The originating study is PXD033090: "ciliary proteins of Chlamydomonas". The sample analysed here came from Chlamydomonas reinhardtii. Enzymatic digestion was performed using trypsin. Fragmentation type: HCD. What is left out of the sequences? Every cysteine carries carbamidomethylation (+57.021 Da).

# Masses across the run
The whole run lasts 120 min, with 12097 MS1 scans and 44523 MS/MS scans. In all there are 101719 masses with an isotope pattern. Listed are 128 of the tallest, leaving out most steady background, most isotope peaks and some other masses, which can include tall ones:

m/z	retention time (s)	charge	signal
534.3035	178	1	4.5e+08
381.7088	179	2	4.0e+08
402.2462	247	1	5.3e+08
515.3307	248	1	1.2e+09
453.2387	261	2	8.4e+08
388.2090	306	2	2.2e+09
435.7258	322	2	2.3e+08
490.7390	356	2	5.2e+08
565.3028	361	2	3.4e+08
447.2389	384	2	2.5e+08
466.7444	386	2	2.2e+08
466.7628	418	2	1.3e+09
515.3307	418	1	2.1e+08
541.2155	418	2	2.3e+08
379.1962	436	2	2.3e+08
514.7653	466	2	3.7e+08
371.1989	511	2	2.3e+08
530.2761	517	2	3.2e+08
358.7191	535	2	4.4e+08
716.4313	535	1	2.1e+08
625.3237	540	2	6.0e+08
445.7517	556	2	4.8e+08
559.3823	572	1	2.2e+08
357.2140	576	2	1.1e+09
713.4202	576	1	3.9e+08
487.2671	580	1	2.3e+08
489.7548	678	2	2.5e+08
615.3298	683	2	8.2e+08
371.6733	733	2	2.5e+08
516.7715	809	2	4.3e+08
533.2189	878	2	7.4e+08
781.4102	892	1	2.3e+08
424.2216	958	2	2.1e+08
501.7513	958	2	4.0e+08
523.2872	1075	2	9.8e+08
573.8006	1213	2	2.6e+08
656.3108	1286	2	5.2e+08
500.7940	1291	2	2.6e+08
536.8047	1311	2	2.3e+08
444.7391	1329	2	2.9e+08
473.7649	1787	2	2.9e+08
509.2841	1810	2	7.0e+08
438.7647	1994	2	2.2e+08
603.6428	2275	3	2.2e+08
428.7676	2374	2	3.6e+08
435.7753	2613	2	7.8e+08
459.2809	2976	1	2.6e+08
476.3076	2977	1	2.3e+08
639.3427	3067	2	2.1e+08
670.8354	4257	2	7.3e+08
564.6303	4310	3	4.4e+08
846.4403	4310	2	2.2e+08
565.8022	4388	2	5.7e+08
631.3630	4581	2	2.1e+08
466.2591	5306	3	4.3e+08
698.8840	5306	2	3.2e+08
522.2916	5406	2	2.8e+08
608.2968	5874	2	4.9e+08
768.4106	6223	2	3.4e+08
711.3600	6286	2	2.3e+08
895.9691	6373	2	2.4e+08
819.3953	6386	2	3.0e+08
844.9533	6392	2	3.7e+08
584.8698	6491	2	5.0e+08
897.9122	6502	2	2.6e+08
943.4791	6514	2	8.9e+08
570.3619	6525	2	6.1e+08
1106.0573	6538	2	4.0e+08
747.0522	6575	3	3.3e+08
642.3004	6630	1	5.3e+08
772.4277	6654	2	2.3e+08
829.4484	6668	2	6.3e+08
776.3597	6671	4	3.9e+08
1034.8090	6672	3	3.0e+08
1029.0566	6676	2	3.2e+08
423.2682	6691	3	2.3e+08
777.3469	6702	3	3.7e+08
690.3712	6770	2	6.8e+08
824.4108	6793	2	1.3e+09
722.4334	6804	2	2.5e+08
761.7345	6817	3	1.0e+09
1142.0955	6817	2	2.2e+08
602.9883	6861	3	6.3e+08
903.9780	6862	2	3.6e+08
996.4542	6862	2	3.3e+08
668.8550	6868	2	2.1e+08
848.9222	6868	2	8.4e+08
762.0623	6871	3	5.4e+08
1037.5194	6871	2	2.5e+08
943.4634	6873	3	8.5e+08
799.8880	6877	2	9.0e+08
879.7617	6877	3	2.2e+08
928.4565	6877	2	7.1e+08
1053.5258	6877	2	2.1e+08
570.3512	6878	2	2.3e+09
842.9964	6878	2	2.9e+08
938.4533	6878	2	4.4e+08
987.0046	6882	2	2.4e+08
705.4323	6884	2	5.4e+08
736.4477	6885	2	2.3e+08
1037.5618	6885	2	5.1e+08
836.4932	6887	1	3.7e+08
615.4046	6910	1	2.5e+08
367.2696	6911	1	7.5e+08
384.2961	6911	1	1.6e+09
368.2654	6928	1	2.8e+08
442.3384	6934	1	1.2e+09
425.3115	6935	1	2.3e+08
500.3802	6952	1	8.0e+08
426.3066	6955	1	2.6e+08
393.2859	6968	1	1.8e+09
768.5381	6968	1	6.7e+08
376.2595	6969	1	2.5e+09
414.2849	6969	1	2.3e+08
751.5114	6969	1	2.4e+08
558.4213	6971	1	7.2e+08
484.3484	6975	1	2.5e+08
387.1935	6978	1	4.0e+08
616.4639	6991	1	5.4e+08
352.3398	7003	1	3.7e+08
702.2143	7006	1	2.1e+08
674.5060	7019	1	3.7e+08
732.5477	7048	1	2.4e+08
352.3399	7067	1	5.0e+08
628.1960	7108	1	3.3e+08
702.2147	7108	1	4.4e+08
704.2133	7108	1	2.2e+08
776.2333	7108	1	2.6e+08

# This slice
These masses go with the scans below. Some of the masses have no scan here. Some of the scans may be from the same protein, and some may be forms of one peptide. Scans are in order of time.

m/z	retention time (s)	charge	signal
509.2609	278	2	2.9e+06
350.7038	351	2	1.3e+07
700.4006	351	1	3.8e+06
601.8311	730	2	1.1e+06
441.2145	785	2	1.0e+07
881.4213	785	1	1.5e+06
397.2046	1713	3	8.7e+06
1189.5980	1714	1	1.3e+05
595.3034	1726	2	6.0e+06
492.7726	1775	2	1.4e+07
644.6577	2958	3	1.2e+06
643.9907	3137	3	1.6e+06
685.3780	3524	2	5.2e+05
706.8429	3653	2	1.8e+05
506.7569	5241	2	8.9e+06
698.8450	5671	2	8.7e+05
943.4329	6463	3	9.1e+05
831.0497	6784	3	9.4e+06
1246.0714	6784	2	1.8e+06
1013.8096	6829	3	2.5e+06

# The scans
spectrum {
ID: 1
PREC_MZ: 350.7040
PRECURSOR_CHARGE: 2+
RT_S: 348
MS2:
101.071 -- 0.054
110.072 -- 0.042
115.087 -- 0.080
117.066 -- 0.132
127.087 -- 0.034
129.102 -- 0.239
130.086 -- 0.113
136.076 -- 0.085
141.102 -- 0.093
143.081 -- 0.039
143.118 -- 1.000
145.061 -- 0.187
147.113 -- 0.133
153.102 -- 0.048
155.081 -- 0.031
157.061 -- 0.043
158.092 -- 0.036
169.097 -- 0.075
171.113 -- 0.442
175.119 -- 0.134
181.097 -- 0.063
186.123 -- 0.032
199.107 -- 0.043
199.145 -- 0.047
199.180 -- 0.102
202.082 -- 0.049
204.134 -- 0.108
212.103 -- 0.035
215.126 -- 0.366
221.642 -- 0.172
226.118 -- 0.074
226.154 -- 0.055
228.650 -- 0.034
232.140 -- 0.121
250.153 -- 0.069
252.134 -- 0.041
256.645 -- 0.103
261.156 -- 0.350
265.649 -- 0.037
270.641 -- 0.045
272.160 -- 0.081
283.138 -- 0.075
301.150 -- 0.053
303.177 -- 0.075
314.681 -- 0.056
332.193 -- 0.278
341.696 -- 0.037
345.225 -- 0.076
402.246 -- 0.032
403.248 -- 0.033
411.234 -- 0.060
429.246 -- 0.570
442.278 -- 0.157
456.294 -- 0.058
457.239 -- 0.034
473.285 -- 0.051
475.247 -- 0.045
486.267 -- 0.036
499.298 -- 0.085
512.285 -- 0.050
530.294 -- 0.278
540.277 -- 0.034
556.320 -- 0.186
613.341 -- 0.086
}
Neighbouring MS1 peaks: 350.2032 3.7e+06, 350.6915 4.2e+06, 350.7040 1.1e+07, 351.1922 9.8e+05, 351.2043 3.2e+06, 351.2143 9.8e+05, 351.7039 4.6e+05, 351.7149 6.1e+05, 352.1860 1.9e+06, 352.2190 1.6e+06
Peptide matches:
1. GLTPAGGK (99%)
Protein: SAP domain-containing protein (CHLRE_11g467576v5, A0A2K3D7C1)
Peak assignments: a2 = 143.118; y5 = 429.246; b2 = 171.113; y5^2 = 215.126; y3 = 261.156; y6 = 530.294; y4 = 332.193; y1-H2O = 129.102; y1 = 147.113; y1-NH3 = 130.086; y2 = 204.134; y6-H2O^2 = 256.645; int PA-CO = 141.102; b3 = 272.160; int PA = 169.097; int PAGG = 283.138; int PAG = 226.118; int TP-H2O = 181.097; y6-H2O = 512.285; b2-H2O = 153.102; int TP = 199.107; y6^2 = 265.649; parent-H2O^2 = 341.696; y2-H2O = 186.123

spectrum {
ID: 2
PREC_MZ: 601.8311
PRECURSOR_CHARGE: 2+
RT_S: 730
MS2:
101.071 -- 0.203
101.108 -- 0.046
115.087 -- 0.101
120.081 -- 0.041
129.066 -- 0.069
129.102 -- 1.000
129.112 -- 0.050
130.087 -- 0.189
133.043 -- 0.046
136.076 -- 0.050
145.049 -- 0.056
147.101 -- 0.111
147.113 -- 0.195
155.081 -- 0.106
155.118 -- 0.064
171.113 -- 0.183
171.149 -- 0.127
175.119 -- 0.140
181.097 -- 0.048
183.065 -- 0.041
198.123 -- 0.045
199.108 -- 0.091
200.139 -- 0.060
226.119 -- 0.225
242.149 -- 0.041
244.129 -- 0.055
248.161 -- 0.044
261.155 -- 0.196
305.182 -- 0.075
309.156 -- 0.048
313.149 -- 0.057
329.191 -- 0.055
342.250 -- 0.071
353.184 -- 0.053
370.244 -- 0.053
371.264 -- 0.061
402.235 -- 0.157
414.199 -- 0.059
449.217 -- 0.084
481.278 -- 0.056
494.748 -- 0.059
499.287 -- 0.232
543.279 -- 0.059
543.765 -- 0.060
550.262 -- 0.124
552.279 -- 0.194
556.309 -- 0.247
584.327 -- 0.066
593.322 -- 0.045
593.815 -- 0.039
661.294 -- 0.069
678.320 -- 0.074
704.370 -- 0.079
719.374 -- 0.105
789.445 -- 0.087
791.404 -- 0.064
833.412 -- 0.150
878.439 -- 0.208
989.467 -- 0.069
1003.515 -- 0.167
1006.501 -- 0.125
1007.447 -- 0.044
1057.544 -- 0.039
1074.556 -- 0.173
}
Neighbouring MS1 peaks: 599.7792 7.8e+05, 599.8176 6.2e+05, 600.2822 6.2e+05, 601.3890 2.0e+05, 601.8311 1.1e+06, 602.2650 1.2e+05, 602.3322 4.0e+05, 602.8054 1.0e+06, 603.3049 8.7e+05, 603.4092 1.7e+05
Peptide matches:
1. KAGINYGPPGTK (99%)
Protein: a variant or close relative of Dynein alpha chain, flagellar outer arm (ODA11, Q39610)
Peak assignments: y1-H2O = 129.102; y6 = 556.309; y5 = 499.287; y1 = 147.113; y1-NH3 = 130.087; y11 = 1074.556; y10 = 1003.515; y4 = 402.235; y8 = 833.412; y7 = 719.374; b7 = 704.370; y3 = 305.182; a4 = 342.250; b2 = 200.139; y5-H2O = 481.278; b4 = 370.244; int PPGT = 353.184; immonium Y = 136.076; int GPPG = 309.156; a1 = 101.108; parent-NH3^2 = 593.322; y2 = 248.161; int AGI = 242.149; y11-NH3 = 1057.544
Looks chimeric with: TPQSLQTGMNK, 2+, precursor 602.81. Ions: b2 = 199.108; y2 = 261.155; b4 = 414.199; y4 = 449.217; y5 = 550.262; y6 = 678.320; y7 = 791.404; y8 = 878.439; y9 = 1006.501

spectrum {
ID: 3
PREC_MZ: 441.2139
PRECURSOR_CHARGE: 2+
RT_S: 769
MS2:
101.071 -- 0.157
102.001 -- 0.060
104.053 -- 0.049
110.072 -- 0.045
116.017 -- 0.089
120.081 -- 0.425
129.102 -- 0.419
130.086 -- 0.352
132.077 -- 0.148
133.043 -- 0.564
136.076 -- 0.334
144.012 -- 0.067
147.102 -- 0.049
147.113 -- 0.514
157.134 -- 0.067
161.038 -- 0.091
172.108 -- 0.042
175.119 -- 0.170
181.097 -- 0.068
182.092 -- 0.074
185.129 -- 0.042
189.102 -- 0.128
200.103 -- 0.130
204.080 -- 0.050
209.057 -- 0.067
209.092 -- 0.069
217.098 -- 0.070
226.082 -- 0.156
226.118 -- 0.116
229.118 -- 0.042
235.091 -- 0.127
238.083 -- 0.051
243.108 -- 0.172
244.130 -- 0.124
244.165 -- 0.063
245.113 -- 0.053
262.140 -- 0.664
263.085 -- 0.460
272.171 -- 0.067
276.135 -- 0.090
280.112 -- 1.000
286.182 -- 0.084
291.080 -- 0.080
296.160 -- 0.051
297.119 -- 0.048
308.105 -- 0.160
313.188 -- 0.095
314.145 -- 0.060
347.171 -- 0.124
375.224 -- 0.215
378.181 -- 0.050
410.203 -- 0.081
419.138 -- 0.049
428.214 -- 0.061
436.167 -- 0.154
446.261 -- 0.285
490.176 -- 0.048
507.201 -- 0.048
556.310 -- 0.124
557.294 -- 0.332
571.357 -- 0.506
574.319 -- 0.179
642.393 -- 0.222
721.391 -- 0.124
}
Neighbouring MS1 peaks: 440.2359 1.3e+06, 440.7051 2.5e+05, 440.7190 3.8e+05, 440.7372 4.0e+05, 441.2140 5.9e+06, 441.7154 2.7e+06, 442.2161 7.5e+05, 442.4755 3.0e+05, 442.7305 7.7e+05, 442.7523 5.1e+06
Peptide matches:
1. CFQAIDK (99%)
Protein: a variant or close relative of Dynein alpha chain, flagellar outer arm (ODA11, Q39610)
Peak assignments: a2 = 280.112; y2 = 262.140; a1 = 133.043; y1 = 147.113; immonium F = 120.081; y1-H2O = 129.102; y1-NH3 = 130.086; y5-NH3 = 557.294; y4 = 446.261; y3 = 375.224; y5 = 574.319; b2 = 308.105; immonium Q = 101.071; b3 = 436.167; int QA = 200.103; y5-H2O = 556.310; y2-H2O = 244.130; y6 = 721.391; int FQA = 347.171; int QAI = 313.188; int FQ = 276.135; int AI-CO = 157.134; int QAID = 428.214; y2-NH3 = 245.113; b3-NH3 = 419.138; b4-NH3 = 490.176; b4 = 507.201; int ID = 229.118; int QA-CO = 172.108; int AI = 185.129

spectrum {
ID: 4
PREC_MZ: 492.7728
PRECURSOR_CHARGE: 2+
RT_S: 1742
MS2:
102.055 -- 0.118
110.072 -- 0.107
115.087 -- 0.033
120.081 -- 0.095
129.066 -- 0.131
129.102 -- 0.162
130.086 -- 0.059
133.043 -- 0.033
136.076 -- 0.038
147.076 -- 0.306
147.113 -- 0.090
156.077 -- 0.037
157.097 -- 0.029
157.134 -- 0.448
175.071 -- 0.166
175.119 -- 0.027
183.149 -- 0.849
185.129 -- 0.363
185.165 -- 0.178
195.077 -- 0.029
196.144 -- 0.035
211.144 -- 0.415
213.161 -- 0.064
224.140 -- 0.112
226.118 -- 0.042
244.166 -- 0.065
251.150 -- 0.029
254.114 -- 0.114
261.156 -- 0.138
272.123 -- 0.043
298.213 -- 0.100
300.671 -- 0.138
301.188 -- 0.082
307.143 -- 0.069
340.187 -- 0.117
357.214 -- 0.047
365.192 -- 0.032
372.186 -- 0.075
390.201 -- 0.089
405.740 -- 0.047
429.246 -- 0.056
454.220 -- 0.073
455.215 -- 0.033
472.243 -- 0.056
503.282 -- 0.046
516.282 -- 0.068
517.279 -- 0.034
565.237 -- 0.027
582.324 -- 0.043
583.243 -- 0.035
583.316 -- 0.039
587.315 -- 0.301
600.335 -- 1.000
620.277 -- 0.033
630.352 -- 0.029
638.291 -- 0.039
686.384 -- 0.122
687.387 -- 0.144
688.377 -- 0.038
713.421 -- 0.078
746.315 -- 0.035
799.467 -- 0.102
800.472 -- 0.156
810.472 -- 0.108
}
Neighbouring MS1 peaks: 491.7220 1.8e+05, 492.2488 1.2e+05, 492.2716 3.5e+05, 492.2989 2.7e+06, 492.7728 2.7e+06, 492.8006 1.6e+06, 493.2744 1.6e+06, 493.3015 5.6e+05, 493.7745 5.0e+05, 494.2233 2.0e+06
Peptide matches:
1. SSPLPLENK (99%)
Protein: a variant or close relative of Dynein alpha chain, flagellar outer arm (ODA11, Q39610)
Peak assignments: y5 = 600.335; a2 = 147.076; b2 = 175.071; y1-H2O = 129.102; y5^2 = 300.671; y2 = 261.156; immonium E = 102.055; int PLE = 340.187; b3-H2O = 254.114; y7 = 810.472; y1 = 147.113; y3 = 390.201; y6 = 713.421; y3-H2O = 372.186; y1-NH3 = 130.086; y6^2 = 357.214; y7^2 = 405.740; y4 = 503.282; b3 = 272.123; y5-H2O = 582.324

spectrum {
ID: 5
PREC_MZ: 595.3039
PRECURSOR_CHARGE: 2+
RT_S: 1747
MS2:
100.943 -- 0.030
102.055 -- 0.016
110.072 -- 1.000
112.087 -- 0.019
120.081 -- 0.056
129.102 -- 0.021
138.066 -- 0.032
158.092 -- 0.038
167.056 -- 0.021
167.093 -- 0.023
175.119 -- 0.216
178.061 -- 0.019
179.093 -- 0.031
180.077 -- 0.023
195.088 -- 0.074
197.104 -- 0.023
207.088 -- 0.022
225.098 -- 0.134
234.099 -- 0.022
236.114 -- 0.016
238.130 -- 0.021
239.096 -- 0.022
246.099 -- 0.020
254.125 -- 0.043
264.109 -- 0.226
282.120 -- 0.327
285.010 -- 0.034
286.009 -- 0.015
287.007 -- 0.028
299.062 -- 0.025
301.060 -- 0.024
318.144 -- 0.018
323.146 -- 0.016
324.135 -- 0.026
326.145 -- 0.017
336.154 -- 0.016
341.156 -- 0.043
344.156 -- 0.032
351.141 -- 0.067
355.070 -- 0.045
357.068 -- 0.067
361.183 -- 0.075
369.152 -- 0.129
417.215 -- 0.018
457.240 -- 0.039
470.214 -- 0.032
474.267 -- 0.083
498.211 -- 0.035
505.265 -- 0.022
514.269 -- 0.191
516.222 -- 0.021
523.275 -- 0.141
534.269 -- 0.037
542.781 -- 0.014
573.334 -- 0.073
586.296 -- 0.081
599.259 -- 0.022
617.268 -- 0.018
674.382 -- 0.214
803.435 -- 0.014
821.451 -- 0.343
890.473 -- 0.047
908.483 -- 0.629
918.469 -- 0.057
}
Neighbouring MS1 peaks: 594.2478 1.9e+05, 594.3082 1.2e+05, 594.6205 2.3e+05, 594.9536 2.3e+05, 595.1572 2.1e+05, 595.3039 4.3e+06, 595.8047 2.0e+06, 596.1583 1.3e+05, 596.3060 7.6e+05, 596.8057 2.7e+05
Peptide matches:
1. SGHSFTVLGER (99%)
Protein: Dynein alpha chain, flagellar outer arm (ODA11, Q39610)
Peak assignments: immonium H = 110.072; y8 = 908.483; y7 = 821.451; b3 = 282.120; b3-H2O = 264.109; y1 = 175.119; y6 = 674.382; y9-H2O^2 = 514.269; y9^2 = 523.275; int HS = 225.098; b4 = 369.152; y4 = 474.267; parent-H2O^2 = 586.296; y3 = 361.183; int GH = 195.088; y5 = 573.334; b4-H2O = 351.141; immonium F = 120.081; y8-H2O = 890.473; a3 = 254.125; a4 = 341.156; y4-NH3 = 457.240; y1-NH3 = 158.092; b5-H2O = 498.211; y3-NH3 = 344.156; int GH-CO = 167.093; int HS-CO = 197.104; int HS-H2O = 207.088; b6-H2O = 599.259; b5 = 516.222; immonium R-NH3 = 112.087; int SFT-H2O = 318.144; b6 = 617.268; int SFT = 336.154; immonium E = 102.055; y10-H2O^2 = 542.781; y7-H2O = 803.435

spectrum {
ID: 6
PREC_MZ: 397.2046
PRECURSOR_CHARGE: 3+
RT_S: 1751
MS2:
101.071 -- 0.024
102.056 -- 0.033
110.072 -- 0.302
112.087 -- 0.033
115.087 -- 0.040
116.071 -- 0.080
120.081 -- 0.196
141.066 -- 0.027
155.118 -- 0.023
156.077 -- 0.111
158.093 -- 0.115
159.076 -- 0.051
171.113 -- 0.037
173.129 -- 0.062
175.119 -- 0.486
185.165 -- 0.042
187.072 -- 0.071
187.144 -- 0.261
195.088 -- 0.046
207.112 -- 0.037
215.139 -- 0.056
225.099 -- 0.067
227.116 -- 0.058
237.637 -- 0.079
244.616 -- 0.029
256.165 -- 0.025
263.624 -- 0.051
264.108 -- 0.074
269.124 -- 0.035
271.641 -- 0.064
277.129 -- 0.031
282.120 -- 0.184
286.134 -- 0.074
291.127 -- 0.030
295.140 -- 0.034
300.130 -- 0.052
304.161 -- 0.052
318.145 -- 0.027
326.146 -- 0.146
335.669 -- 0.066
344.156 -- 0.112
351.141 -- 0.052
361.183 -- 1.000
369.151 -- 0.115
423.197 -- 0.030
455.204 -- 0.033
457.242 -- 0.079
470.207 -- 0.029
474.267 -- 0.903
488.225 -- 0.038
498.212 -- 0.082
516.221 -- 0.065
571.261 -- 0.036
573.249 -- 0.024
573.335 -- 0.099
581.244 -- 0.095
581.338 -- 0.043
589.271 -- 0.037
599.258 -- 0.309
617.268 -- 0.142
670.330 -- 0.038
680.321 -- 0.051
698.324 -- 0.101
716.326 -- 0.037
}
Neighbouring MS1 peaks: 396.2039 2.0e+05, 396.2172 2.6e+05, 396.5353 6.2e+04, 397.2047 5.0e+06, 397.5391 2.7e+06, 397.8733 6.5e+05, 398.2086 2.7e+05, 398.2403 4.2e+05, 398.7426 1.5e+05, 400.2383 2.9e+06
The same neutral mass as scan 5, at another charge and at about the same time. Recurring here: that scan's b3, b4, b5, b6, y1, y3, y4 and y5.
Peptide matches:
1. SGHSFTVLGER (99%)
Protein: Dynein alpha chain, flagellar outer arm (ODA11, Q39610)
Peak assignments: y3 = 361.183; y4 = 474.267; y1 = 175.119; b6-H2O = 599.258; immonium H = 110.072; immonium F = 120.081; b3 = 282.120; b6 = 617.268; b4 = 369.151; y1-NH3 = 158.093; y3-NH3 = 344.156; b7-H2O = 698.324; y5 = 573.335; b5-H2O = 498.212; y4-NH3 = 457.242; y4^2 = 237.637; b3-H2O = 264.108; int GE = 187.072; int HS = 225.099; b5 = 516.221; b6-H2O^2 = 300.130; b4-H2O = 351.141; y2 = 304.161; int GE-CO = 159.076; int GH = 195.088; a5 = 488.225; a6 = 589.271; int LG = 171.113; immonium E = 102.056; immonium R-NH3 = 112.087

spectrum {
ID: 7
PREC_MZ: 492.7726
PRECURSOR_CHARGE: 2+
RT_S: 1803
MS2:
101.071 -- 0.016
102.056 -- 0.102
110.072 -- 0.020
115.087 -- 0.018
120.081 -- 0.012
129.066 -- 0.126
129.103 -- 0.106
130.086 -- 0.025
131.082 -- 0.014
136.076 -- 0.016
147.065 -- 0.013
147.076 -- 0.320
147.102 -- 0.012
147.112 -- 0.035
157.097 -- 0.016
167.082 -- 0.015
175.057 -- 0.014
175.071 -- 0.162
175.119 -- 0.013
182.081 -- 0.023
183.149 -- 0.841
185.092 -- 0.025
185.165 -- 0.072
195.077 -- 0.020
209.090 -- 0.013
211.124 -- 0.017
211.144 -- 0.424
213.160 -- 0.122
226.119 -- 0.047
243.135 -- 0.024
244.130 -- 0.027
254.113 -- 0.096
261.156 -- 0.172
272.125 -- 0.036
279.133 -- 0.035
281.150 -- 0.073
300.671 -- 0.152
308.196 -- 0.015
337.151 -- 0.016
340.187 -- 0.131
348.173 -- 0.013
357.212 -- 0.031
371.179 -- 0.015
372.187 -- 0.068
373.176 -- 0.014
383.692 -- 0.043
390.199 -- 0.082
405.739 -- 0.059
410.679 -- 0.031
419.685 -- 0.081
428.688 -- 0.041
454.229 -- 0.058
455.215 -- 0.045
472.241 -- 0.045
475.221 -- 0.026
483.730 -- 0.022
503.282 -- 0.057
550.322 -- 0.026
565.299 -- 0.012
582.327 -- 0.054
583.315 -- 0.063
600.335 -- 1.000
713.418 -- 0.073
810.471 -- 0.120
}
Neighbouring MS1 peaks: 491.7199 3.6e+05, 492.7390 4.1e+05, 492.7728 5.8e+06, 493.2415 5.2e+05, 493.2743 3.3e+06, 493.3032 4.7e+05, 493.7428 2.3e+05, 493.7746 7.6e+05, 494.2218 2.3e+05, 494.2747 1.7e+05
The same precursor as scan 4. Shared peaks include that scan's y3, y4, y5, y5^2, y6, y6^2, y7 and y7^2.
Peptide matches:
1. SSPLPLENK (99%)
Protein: a variant or close relative of Dynein alpha chain, flagellar outer arm (ODA11, Q39610)
Peak assignments: y5 = 600.335; int PL-CO = 183.149; int PL = 211.144; a2 = 147.076; y2 = 261.156; b2 = 175.071; y5^2 = 300.671; int PLE = 340.187; y7 = 810.471; y1-H2O = 129.103; immonium E = 102.056; b3-H2O = 254.113; y3 = 390.199; y6 = 713.418; y3-H2O = 372.187; y7^2 = 405.739; int PLEN = 454.229; y4 = 503.282; y5-H2O = 582.327; b3 = 272.125; y1 = 147.112; y6^2 = 357.212; a3 = 244.130; int PLPLE = 550.322; int SP = 185.092; y1-NH3 = 130.086; int LE = 243.135; int SP-CO = 157.097; int SP-H2O = 167.082; int PLP = 308.196

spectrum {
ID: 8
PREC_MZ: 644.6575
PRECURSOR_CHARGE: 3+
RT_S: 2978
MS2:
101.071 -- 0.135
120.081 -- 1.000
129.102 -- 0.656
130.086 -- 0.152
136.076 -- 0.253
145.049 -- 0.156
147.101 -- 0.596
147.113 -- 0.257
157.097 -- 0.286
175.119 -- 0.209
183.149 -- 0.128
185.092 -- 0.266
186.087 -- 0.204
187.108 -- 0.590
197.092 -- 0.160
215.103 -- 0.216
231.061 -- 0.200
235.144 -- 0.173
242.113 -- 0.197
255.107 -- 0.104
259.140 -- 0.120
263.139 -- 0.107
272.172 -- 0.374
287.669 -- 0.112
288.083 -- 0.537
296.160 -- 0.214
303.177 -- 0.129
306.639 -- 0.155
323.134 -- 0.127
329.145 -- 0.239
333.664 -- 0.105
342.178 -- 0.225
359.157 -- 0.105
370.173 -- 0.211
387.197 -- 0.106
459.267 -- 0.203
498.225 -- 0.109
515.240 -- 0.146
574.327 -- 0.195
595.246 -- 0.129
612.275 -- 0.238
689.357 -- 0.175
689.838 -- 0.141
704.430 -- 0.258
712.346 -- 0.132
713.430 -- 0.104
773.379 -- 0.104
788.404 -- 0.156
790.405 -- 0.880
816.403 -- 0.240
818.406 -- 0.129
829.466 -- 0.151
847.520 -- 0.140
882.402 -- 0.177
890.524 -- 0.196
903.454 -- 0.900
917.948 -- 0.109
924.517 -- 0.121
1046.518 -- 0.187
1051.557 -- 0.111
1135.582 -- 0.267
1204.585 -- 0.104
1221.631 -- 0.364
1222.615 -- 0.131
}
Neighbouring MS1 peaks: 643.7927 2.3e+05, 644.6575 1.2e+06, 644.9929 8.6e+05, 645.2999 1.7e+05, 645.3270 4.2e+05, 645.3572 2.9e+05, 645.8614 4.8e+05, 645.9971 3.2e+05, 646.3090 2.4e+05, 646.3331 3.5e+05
Peptide matches:
1. PSGQQNVGNFITDRPSSK (65%)
2. PSGQQNVGNFITDKPSSR (35%)
More than one peptide fits the precursor and some of the fragments.
Protein: SAP domain-containing protein (CHLRE_11g467576v5, A0A2K3D7C1), if the peptide is right
Peak assignments (first sequence): immonium F = 120.081; y7 = 790.405; y1-H2O = 129.102; y11 = 1221.631; a2 = 157.097; b2 = 185.092; y1 = 147.113; b6 = 612.275; a4 = 342.178; b4 = 370.173; b3 = 242.113; y5 = 574.327; b9 = 882.402; y6 = 689.357; y1-NH3 = 130.086; immonium Q = 101.071; b6-NH3 = 595.246; y5^2 = 287.669; b5 = 498.225; y17^2 = 917.948; y7-NH3^2 = 387.197; y11-NH3 = 1204.585; y7-NH3 = 773.379

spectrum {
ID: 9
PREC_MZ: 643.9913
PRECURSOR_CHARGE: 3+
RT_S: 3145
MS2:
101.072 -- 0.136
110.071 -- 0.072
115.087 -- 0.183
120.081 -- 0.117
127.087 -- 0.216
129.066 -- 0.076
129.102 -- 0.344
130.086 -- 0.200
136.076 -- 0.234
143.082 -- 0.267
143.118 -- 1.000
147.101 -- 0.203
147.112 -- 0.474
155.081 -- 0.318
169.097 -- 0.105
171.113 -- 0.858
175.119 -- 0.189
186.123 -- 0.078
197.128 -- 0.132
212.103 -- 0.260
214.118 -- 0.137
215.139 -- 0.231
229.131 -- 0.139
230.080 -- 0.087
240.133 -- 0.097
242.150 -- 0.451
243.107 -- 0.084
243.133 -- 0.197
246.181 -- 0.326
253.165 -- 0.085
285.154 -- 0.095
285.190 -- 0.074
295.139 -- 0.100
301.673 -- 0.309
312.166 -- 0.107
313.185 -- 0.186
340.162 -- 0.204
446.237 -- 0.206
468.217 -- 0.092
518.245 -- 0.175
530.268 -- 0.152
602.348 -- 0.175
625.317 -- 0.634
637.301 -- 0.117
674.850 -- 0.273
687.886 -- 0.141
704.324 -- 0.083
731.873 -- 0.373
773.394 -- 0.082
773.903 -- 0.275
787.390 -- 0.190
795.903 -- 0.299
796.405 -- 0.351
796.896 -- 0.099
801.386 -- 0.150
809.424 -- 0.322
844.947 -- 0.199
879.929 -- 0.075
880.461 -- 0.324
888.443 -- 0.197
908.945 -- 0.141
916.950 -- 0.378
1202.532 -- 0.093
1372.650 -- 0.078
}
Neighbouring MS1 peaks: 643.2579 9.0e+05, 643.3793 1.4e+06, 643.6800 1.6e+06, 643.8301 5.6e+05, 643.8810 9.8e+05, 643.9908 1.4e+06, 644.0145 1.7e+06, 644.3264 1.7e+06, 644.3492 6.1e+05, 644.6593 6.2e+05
Peptide matches:
1. PGGQQNVGNFITDRPSSR (99%)
Protein: SAP domain-containing protein (CHLRE_11g467576v5, A0A2K3D7C1)
Peak assignments: y11^2 = 625.317; y17^2 = 916.950; y13^2 = 731.873; y14^2 iso1 = 796.405; b2 = 155.081; y5^2 = 301.673; y14^2 = 795.903; y12^2 = 674.850; b3 = 212.103; a2 = 127.087; y4 = 446.237; b4 = 340.162; y16^2 = 888.443; y14-NH3^2 = 787.390; y1 = 175.119; y7-NH3 = 801.386; immonium Q = 101.072; immonium F = 120.081; a4 = 312.166; b5 = 468.217; int GGQ = 243.107; y16-NH3^2 = 879.929

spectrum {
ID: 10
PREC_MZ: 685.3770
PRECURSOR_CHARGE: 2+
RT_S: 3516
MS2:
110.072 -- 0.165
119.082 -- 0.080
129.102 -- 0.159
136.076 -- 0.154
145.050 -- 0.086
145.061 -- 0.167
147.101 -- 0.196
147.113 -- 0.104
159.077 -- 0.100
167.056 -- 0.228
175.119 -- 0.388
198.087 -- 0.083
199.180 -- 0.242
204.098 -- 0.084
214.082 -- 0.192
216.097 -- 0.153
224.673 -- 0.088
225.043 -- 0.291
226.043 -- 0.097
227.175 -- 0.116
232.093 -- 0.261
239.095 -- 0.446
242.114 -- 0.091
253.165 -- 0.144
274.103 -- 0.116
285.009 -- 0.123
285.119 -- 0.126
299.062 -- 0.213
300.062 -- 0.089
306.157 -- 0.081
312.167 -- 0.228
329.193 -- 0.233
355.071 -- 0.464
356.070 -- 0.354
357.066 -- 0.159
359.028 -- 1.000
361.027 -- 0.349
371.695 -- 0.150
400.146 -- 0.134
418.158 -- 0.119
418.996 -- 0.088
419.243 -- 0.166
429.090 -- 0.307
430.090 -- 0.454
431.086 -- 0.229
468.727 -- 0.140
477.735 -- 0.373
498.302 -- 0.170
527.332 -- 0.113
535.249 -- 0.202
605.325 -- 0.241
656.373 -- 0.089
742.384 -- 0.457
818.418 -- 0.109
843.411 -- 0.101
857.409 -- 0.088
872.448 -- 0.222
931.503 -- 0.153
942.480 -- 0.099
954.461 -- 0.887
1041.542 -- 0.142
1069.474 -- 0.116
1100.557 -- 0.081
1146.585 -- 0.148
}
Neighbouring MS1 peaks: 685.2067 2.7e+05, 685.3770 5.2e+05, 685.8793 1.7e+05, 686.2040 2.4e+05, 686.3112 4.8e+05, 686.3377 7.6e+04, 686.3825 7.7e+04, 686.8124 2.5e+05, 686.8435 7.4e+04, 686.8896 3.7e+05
Peptide matches:
1. LRLDSEEVVPGR (99%)
Protein: a variant or close relative of Dynein alpha chain, flagellar outer arm (ODA11, Q39610)
Peak assignments: y1 = 175.119; y3 = 329.193; y3-NH3 = 312.167; y8 = 872.448; b4 = 498.302; b2-NH3 = 253.165; y5 = 527.332; b7 = 843.411; b8 = 942.480; y6 = 656.373; y10 = 1100.557
Looks chimeric with: SGSADPDHWIMR, 2+, precursor 686.31. Ions: b2 = 145.061; b3 = 232.093; y2 = 306.157; b5 = 418.158; y3 = 419.243; y4 = 605.325; y5 = 742.384; y6 = 857.409; y7 = 954.461

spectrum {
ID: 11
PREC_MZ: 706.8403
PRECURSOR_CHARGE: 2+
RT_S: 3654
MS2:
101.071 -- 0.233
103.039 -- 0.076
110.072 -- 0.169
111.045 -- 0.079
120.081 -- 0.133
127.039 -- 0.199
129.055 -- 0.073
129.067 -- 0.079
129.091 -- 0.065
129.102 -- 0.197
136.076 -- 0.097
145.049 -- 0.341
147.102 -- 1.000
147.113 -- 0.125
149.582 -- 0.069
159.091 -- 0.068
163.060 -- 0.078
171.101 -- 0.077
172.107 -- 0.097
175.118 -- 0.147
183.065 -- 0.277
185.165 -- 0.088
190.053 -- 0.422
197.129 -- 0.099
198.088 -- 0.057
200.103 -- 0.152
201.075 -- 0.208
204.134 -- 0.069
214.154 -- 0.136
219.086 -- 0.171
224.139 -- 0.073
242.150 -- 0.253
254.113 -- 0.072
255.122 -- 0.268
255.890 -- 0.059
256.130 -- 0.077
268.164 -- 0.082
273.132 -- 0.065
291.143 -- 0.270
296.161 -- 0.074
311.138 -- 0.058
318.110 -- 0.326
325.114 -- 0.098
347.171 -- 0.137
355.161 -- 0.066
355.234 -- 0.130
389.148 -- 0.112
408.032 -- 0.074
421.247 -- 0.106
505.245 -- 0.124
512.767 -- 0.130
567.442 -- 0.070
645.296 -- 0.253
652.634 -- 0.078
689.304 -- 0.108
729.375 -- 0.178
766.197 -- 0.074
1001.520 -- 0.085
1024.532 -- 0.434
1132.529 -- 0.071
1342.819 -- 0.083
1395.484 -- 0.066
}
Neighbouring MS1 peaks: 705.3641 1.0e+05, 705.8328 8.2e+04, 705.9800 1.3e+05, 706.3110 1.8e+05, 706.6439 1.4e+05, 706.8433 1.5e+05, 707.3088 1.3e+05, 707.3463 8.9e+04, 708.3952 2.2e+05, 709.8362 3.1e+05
Peptide matches:
1. (+42.01)-M(+15.99)QAPPTPQELDK (90%)
Protein: SAP domain-containing protein (CHLRE_11g467576v5, A0A2K3D7C1)
Peak assignments: y9 = 1024.532; b1 = 190.053; b2 = 318.110; immonium Q = 101.071; y1-H2O = 129.102; y6 = 729.375; y9^2 = 512.767; y1 = 147.113; b3 = 389.148; b2-CH4SO = 254.113

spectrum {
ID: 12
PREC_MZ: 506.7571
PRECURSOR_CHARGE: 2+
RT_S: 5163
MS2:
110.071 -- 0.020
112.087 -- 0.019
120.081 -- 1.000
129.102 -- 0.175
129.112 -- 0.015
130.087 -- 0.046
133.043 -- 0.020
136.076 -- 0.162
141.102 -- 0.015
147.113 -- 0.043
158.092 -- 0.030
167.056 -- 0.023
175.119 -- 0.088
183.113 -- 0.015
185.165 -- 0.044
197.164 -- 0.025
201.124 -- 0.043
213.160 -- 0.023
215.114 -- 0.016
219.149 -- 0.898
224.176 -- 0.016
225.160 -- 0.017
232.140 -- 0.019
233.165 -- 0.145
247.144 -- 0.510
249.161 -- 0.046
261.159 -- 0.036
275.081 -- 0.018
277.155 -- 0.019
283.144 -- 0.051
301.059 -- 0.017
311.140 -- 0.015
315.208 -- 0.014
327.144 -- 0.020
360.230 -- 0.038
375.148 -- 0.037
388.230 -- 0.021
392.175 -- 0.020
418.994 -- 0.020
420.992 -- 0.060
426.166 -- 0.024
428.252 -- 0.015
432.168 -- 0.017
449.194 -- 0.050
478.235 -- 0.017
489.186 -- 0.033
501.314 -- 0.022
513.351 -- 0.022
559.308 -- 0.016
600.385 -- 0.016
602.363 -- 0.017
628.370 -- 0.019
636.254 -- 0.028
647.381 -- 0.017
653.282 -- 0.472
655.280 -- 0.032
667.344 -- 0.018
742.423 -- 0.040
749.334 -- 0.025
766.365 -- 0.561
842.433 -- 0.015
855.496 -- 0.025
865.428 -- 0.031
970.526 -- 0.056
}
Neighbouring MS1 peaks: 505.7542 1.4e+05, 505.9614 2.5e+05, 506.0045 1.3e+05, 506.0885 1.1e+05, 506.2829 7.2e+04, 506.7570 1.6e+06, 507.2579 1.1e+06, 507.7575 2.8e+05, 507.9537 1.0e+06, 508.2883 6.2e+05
Peptide matches:
1. FVLFGGCGR (99%)
Protein: Dynein alpha chain, flagellar outer arm (ODA11, Q39610)
Peak assignments: immonium F = 120.081; a2 = 219.149; y7 = 766.365; b2 = 247.144; y6 = 653.282; int LF-CO = 233.165; y1 = 175.119; y4 = 449.194; int VL-CO = 185.165; b3 = 360.230; y3-NH3 = 375.148; int LF = 261.159; y5-NH3 = 489.186; y8 = 865.428; y1-NH3 = 158.092; y6-NH3 = 636.254; y7-NH3 = 749.334; int VL = 213.160; y6^2 = 327.144; y3 = 392.175; immonium C(cam) = 133.043; immonium R-NH3 = 112.087; y2 = 232.140; int GGC = 275.081; y4-NH3 = 432.168; y2-NH3 = 215.114; immonium R = 129.112

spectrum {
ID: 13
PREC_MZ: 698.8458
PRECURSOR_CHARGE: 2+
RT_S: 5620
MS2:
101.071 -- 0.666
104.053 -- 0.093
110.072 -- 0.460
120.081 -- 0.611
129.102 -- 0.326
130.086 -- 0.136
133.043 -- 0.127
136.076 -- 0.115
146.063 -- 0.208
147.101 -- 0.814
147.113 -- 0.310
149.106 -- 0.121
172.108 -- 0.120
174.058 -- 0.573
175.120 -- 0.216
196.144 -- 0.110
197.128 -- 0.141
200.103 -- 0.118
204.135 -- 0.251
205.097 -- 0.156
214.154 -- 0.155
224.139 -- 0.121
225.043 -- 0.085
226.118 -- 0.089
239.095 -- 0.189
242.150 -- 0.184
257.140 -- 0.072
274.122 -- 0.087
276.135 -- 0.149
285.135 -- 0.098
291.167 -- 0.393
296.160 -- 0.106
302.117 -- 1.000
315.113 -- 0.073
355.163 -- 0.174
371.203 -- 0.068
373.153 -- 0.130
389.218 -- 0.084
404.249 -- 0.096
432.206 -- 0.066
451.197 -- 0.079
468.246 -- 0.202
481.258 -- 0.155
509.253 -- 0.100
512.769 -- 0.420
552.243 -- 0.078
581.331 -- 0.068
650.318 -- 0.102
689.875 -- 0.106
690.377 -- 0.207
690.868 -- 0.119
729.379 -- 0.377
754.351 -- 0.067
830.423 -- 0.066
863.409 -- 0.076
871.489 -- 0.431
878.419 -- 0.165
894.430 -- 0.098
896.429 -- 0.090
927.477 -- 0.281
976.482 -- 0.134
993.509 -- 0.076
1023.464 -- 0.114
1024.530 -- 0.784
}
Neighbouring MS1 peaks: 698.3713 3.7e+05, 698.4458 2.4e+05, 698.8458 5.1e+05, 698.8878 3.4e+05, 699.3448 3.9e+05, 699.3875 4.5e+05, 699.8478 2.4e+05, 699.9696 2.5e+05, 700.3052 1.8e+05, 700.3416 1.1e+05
Relative to scan 11, this peptide measures about 15.99 Da lighter. The peaks in common include scan 11's y1, y6, y9 and y9^2. Moved by the same mass: that scan's b1 to 174.058, b2 to 302.117, b3 to 373.153.
Peptide matches:
1. (+42.01)-MQAPPTPQELDK (99%)
Protein: SAP domain-containing protein (CHLRE_11g467576v5, A0A2K3D7C1)
Peak assignments: b2 = 302.117; y9 = 1024.530; immonium Q = 101.071; b1 = 174.058; y9^2 = 512.769; y6 = 729.379; y1-H2O = 129.102; y1 = 147.113; y8 = 927.477; a1 = 146.063; int PQEL = 468.246; int PQE = 355.163; y1-NH3 = 130.086; b3 = 373.153; int PPT = 296.160; int PPTPQE = 650.318; immonium M = 104.053; a2 = 274.122; y7 = 830.423
Looks chimeric with: QLFHPEQLISGK, 2+, precursor 698.89. Ions: y2 = 204.135; b2 = 242.150; y3 = 291.167; b3 = 389.218; y4 = 404.249; y8 = 871.489; b8 = 993.509

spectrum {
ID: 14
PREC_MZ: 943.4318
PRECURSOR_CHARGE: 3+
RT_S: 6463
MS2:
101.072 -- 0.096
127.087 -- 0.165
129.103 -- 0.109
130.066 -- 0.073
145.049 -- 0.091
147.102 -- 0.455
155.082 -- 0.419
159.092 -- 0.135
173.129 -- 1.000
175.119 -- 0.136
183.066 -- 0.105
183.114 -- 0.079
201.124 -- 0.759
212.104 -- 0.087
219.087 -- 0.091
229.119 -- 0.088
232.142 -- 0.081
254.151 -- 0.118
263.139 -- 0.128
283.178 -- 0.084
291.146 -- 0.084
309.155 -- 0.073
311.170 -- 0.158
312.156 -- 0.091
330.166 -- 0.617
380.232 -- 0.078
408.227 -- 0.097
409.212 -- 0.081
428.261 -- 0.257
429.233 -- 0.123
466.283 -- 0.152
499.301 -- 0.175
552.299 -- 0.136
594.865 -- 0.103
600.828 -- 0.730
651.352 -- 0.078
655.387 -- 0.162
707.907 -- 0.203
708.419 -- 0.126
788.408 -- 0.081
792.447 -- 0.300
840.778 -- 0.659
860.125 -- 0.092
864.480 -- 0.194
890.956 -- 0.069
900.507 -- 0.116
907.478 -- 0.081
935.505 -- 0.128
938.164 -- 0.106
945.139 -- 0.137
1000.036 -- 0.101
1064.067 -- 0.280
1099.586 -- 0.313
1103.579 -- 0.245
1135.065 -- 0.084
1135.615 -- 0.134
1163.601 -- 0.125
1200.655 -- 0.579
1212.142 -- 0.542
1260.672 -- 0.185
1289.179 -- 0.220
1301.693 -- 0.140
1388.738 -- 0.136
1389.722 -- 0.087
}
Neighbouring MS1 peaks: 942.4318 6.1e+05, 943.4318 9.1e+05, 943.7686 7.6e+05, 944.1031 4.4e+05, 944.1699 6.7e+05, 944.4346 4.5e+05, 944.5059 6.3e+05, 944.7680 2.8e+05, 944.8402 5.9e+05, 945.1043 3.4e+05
Peptide matches:
1. TVEVMDCGSQM(+15.99)WSTPPVDHGVAPVGR (65%)
2. TVEVM(+15.99)DCGSQMWSTPPVDHGVAPVGR (30%)
These differ only in where the modification sits.
Protein: a variant or close relative of Dynein alpha chain, flagellar outer arm (ODA11, Q39610)
Peak assignments (first sequence): a2 = 173.129; b2 = 201.124; y12^2 = 600.828; b3 = 330.166; y12 = 1200.655; y8 = 792.447; y4 = 428.261; y11 = 1103.579; y5 = 499.301; y7 = 655.387; y13 = 1301.693; y14 = 1388.738; y1 = 175.119; y11^2 = 552.299; immonium W = 159.092; b4 = 429.233; int PVG = 254.151; immonium Q = 101.072; b3-H2O = 312.156; int VE = 229.119; y9 = 907.478; y2 = 232.142; b2-H2O = 183.114; y13^2 = 651.352

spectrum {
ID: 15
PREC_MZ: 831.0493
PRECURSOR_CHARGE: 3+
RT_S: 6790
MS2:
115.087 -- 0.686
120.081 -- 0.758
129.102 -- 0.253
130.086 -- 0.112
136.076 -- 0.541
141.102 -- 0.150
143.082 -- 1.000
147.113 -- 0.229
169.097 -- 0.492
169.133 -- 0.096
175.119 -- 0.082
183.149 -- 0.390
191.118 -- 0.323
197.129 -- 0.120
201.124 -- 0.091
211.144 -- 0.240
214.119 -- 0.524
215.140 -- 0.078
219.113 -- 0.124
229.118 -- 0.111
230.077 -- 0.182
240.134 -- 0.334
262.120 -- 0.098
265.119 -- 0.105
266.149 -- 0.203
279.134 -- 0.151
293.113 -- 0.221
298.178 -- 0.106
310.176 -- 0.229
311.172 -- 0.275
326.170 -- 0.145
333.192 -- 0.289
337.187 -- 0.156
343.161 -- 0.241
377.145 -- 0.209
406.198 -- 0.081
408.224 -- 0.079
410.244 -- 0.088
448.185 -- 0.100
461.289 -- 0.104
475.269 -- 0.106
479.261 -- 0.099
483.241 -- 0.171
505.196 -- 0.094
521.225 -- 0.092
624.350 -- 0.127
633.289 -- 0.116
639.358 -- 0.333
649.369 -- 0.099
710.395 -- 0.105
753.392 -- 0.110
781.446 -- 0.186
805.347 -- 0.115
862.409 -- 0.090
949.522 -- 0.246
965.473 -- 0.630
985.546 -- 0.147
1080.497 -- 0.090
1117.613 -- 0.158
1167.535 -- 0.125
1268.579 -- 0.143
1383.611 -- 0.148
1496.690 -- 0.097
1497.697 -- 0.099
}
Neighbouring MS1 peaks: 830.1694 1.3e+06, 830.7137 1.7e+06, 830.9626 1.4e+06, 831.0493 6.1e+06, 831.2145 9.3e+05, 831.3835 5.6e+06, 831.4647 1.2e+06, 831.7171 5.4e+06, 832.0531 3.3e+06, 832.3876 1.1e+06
Peptide matches:
1. AAAFNDLYELDTSDPDEYKWK (99%)
Protein: Dynein alpha chain, flagellar outer arm (ODA11, Q39610)
Peak assignments: b2 = 143.082; immonium F = 120.081; a2 = 115.087; y7 = 965.473; immonium Y = 136.076; b3 = 214.119; int AF-CO = 191.118; y2 = 333.192; y1-H2O = 129.102; int NDL = 343.161; y1 = 147.113; int YE = 293.113; int FND = 377.145; int ND = 230.077; y7^2 = 483.241; y11 = 1383.611; y10 = 1268.579; y4 = 624.350; y9 = 1167.535; int AF = 219.113; int PDEYK = 633.289; y1-NH3 = 130.086; int DL = 229.118; y5 = 753.392; int YE-CO = 265.119; y3 = 461.289; int AFND = 448.185; y12 iso1 = 1497.697; int FN = 262.120; y12 = 1496.690; int PDEY = 505.196; int DLYE = 521.225; int DL-CO = 201.124; y8 = 1080.497; int LYE = 406.198

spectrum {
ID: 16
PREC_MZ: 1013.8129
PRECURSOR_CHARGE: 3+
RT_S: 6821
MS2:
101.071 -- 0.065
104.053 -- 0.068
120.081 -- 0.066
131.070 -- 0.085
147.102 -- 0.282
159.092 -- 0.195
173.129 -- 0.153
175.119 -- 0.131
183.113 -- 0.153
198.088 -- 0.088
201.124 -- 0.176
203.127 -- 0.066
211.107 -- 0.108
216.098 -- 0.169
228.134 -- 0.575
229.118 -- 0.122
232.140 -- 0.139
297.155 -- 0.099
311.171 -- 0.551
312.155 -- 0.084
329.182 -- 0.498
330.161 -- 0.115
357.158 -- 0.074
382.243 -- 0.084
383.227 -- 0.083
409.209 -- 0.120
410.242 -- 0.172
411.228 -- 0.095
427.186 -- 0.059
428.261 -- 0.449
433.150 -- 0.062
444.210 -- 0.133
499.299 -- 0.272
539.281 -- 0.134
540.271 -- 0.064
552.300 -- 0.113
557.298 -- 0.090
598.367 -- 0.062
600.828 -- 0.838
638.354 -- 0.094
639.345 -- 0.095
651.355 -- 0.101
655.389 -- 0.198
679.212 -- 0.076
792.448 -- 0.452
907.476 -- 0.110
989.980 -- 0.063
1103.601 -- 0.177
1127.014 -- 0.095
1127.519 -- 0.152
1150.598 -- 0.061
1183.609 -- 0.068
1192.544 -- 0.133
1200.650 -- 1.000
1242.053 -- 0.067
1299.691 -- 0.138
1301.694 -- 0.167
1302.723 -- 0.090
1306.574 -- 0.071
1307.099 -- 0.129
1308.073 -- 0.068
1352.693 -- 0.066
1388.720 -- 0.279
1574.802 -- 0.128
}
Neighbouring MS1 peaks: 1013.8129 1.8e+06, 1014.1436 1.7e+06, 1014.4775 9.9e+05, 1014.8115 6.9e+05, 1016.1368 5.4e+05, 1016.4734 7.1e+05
Peptide matches:
1. LNTVEVMDCGSQMWSTPPVDHGVAPVGR (99%)
Protein: a variant or close relative of Dynein alpha chain, flagellar outer arm (ODA11, Q39610)
Peak assignments: y12 = 1200.650; y12^2 = 600.828; b2 = 228.134; b3-H2O = 311.171; b3 = 329.182; y8 = 792.448; y4 = 428.261; y14 = 1388.720; y5 = 499.299; y7 = 655.389; immonium W = 159.092; y11 = 1103.601; int TV = 201.124; b4-H2O = 410.242; int NT = 216.098; y13 = 1301.694; int TV-CO = 173.129; int TV-H2O = 183.113; y21^2 iso1 = 1127.519; y2 = 232.140; b5-H2O = 539.281; int NTVE = 444.210; y22^2 = 1192.544; y1 = 175.119; y15 = 1574.802; int VE = 229.118; int PPVD = 409.209; y11^2 = 552.300; y9 = 907.476; b2-NH3 = 211.107; y13^2 = 651.355; y21^2 = 1127.014; b4-NH3 = 411.228; b6-H2O = 638.354; b5 = 557.298; int NT-H2O = 198.088; b3-NH3 = 312.155; b24^2 = 1306.574; immonium M = 104.053; y12-NH3 = 1183.609; y23^2 = 1242.053; immonium Q = 101.071; b5-NH3 = 540.271; y6 = 598.367; int CGSQ = 433.150

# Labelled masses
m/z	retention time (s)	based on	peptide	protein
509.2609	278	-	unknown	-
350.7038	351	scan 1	GLTPAGGK	SAP domain-containing protein (A0A2K3D7C1)
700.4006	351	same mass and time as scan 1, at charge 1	GLTPAGGK	SAP domain-containing protein (A0A2K3D7C1)
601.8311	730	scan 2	KAGINYGPPGTK	a variant or close relative of ODA11
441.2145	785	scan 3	CFQAIDK	a variant or close relative of ODA11
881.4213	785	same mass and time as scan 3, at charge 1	CFQAIDK	a variant or close relative of ODA11
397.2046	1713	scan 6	SGHSFTVLGER	ODA11
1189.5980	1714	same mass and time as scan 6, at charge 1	SGHSFTVLGER	ODA11
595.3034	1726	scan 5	SGHSFTVLGER	ODA11
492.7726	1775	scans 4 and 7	SSPLPLENK	a variant or close relative of ODA11
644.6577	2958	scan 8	PSGQQNVGNFITDRPSSK (uncertain)	SAP domain-containing protein (A0A2K3D7C1), if the peptide is right
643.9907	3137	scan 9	PGGQQNVGNFITDRPSSR	SAP domain-containing protein (A0A2K3D7C1)
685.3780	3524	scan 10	LRLDSEEVVPGR	a variant or close relative of ODA11
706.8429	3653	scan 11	(+42.01)-M(+15.99)QAPPTPQELDK	SAP domain-containing protein (A0A2K3D7C1)
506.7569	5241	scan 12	FVLFGGCGR	ODA11
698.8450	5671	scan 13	(+42.01)-MQAPPTPQELDK	SAP domain-containing protein (A0A2K3D7C1)
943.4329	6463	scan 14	TVEVMDCGSQM(+15.99)WSTPPVDHGVAPVGR (site uncertain)	a variant or close relative of ODA11
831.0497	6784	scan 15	AAAFNDLYELDTSDPDEYKWK	ODA11
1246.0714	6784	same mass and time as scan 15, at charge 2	AAAFNDLYELDTSDPDEYKWK	ODA11
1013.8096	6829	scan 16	LNTVEVMDCGSQMWSTPPVDHGVAPVGR	a variant or close relative of ODA11

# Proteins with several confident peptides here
- Scans 1, 9, 11 and 13: 3 peptides of SAP domain-containing protein (CHLRE_11g467576v5, A0A2K3D7C1). These scans cover residues 1-12, 35-42 and 284-301 of its 315 residues. Scan 8 may belong here too.
- Scans 2, 3, 4, 5, 6, 7, 10, 12, 14, 15 and 16: 9 peptides of Dynein alpha chain, flagellar outer arm (ODA11, Q39610) or of its close relatives.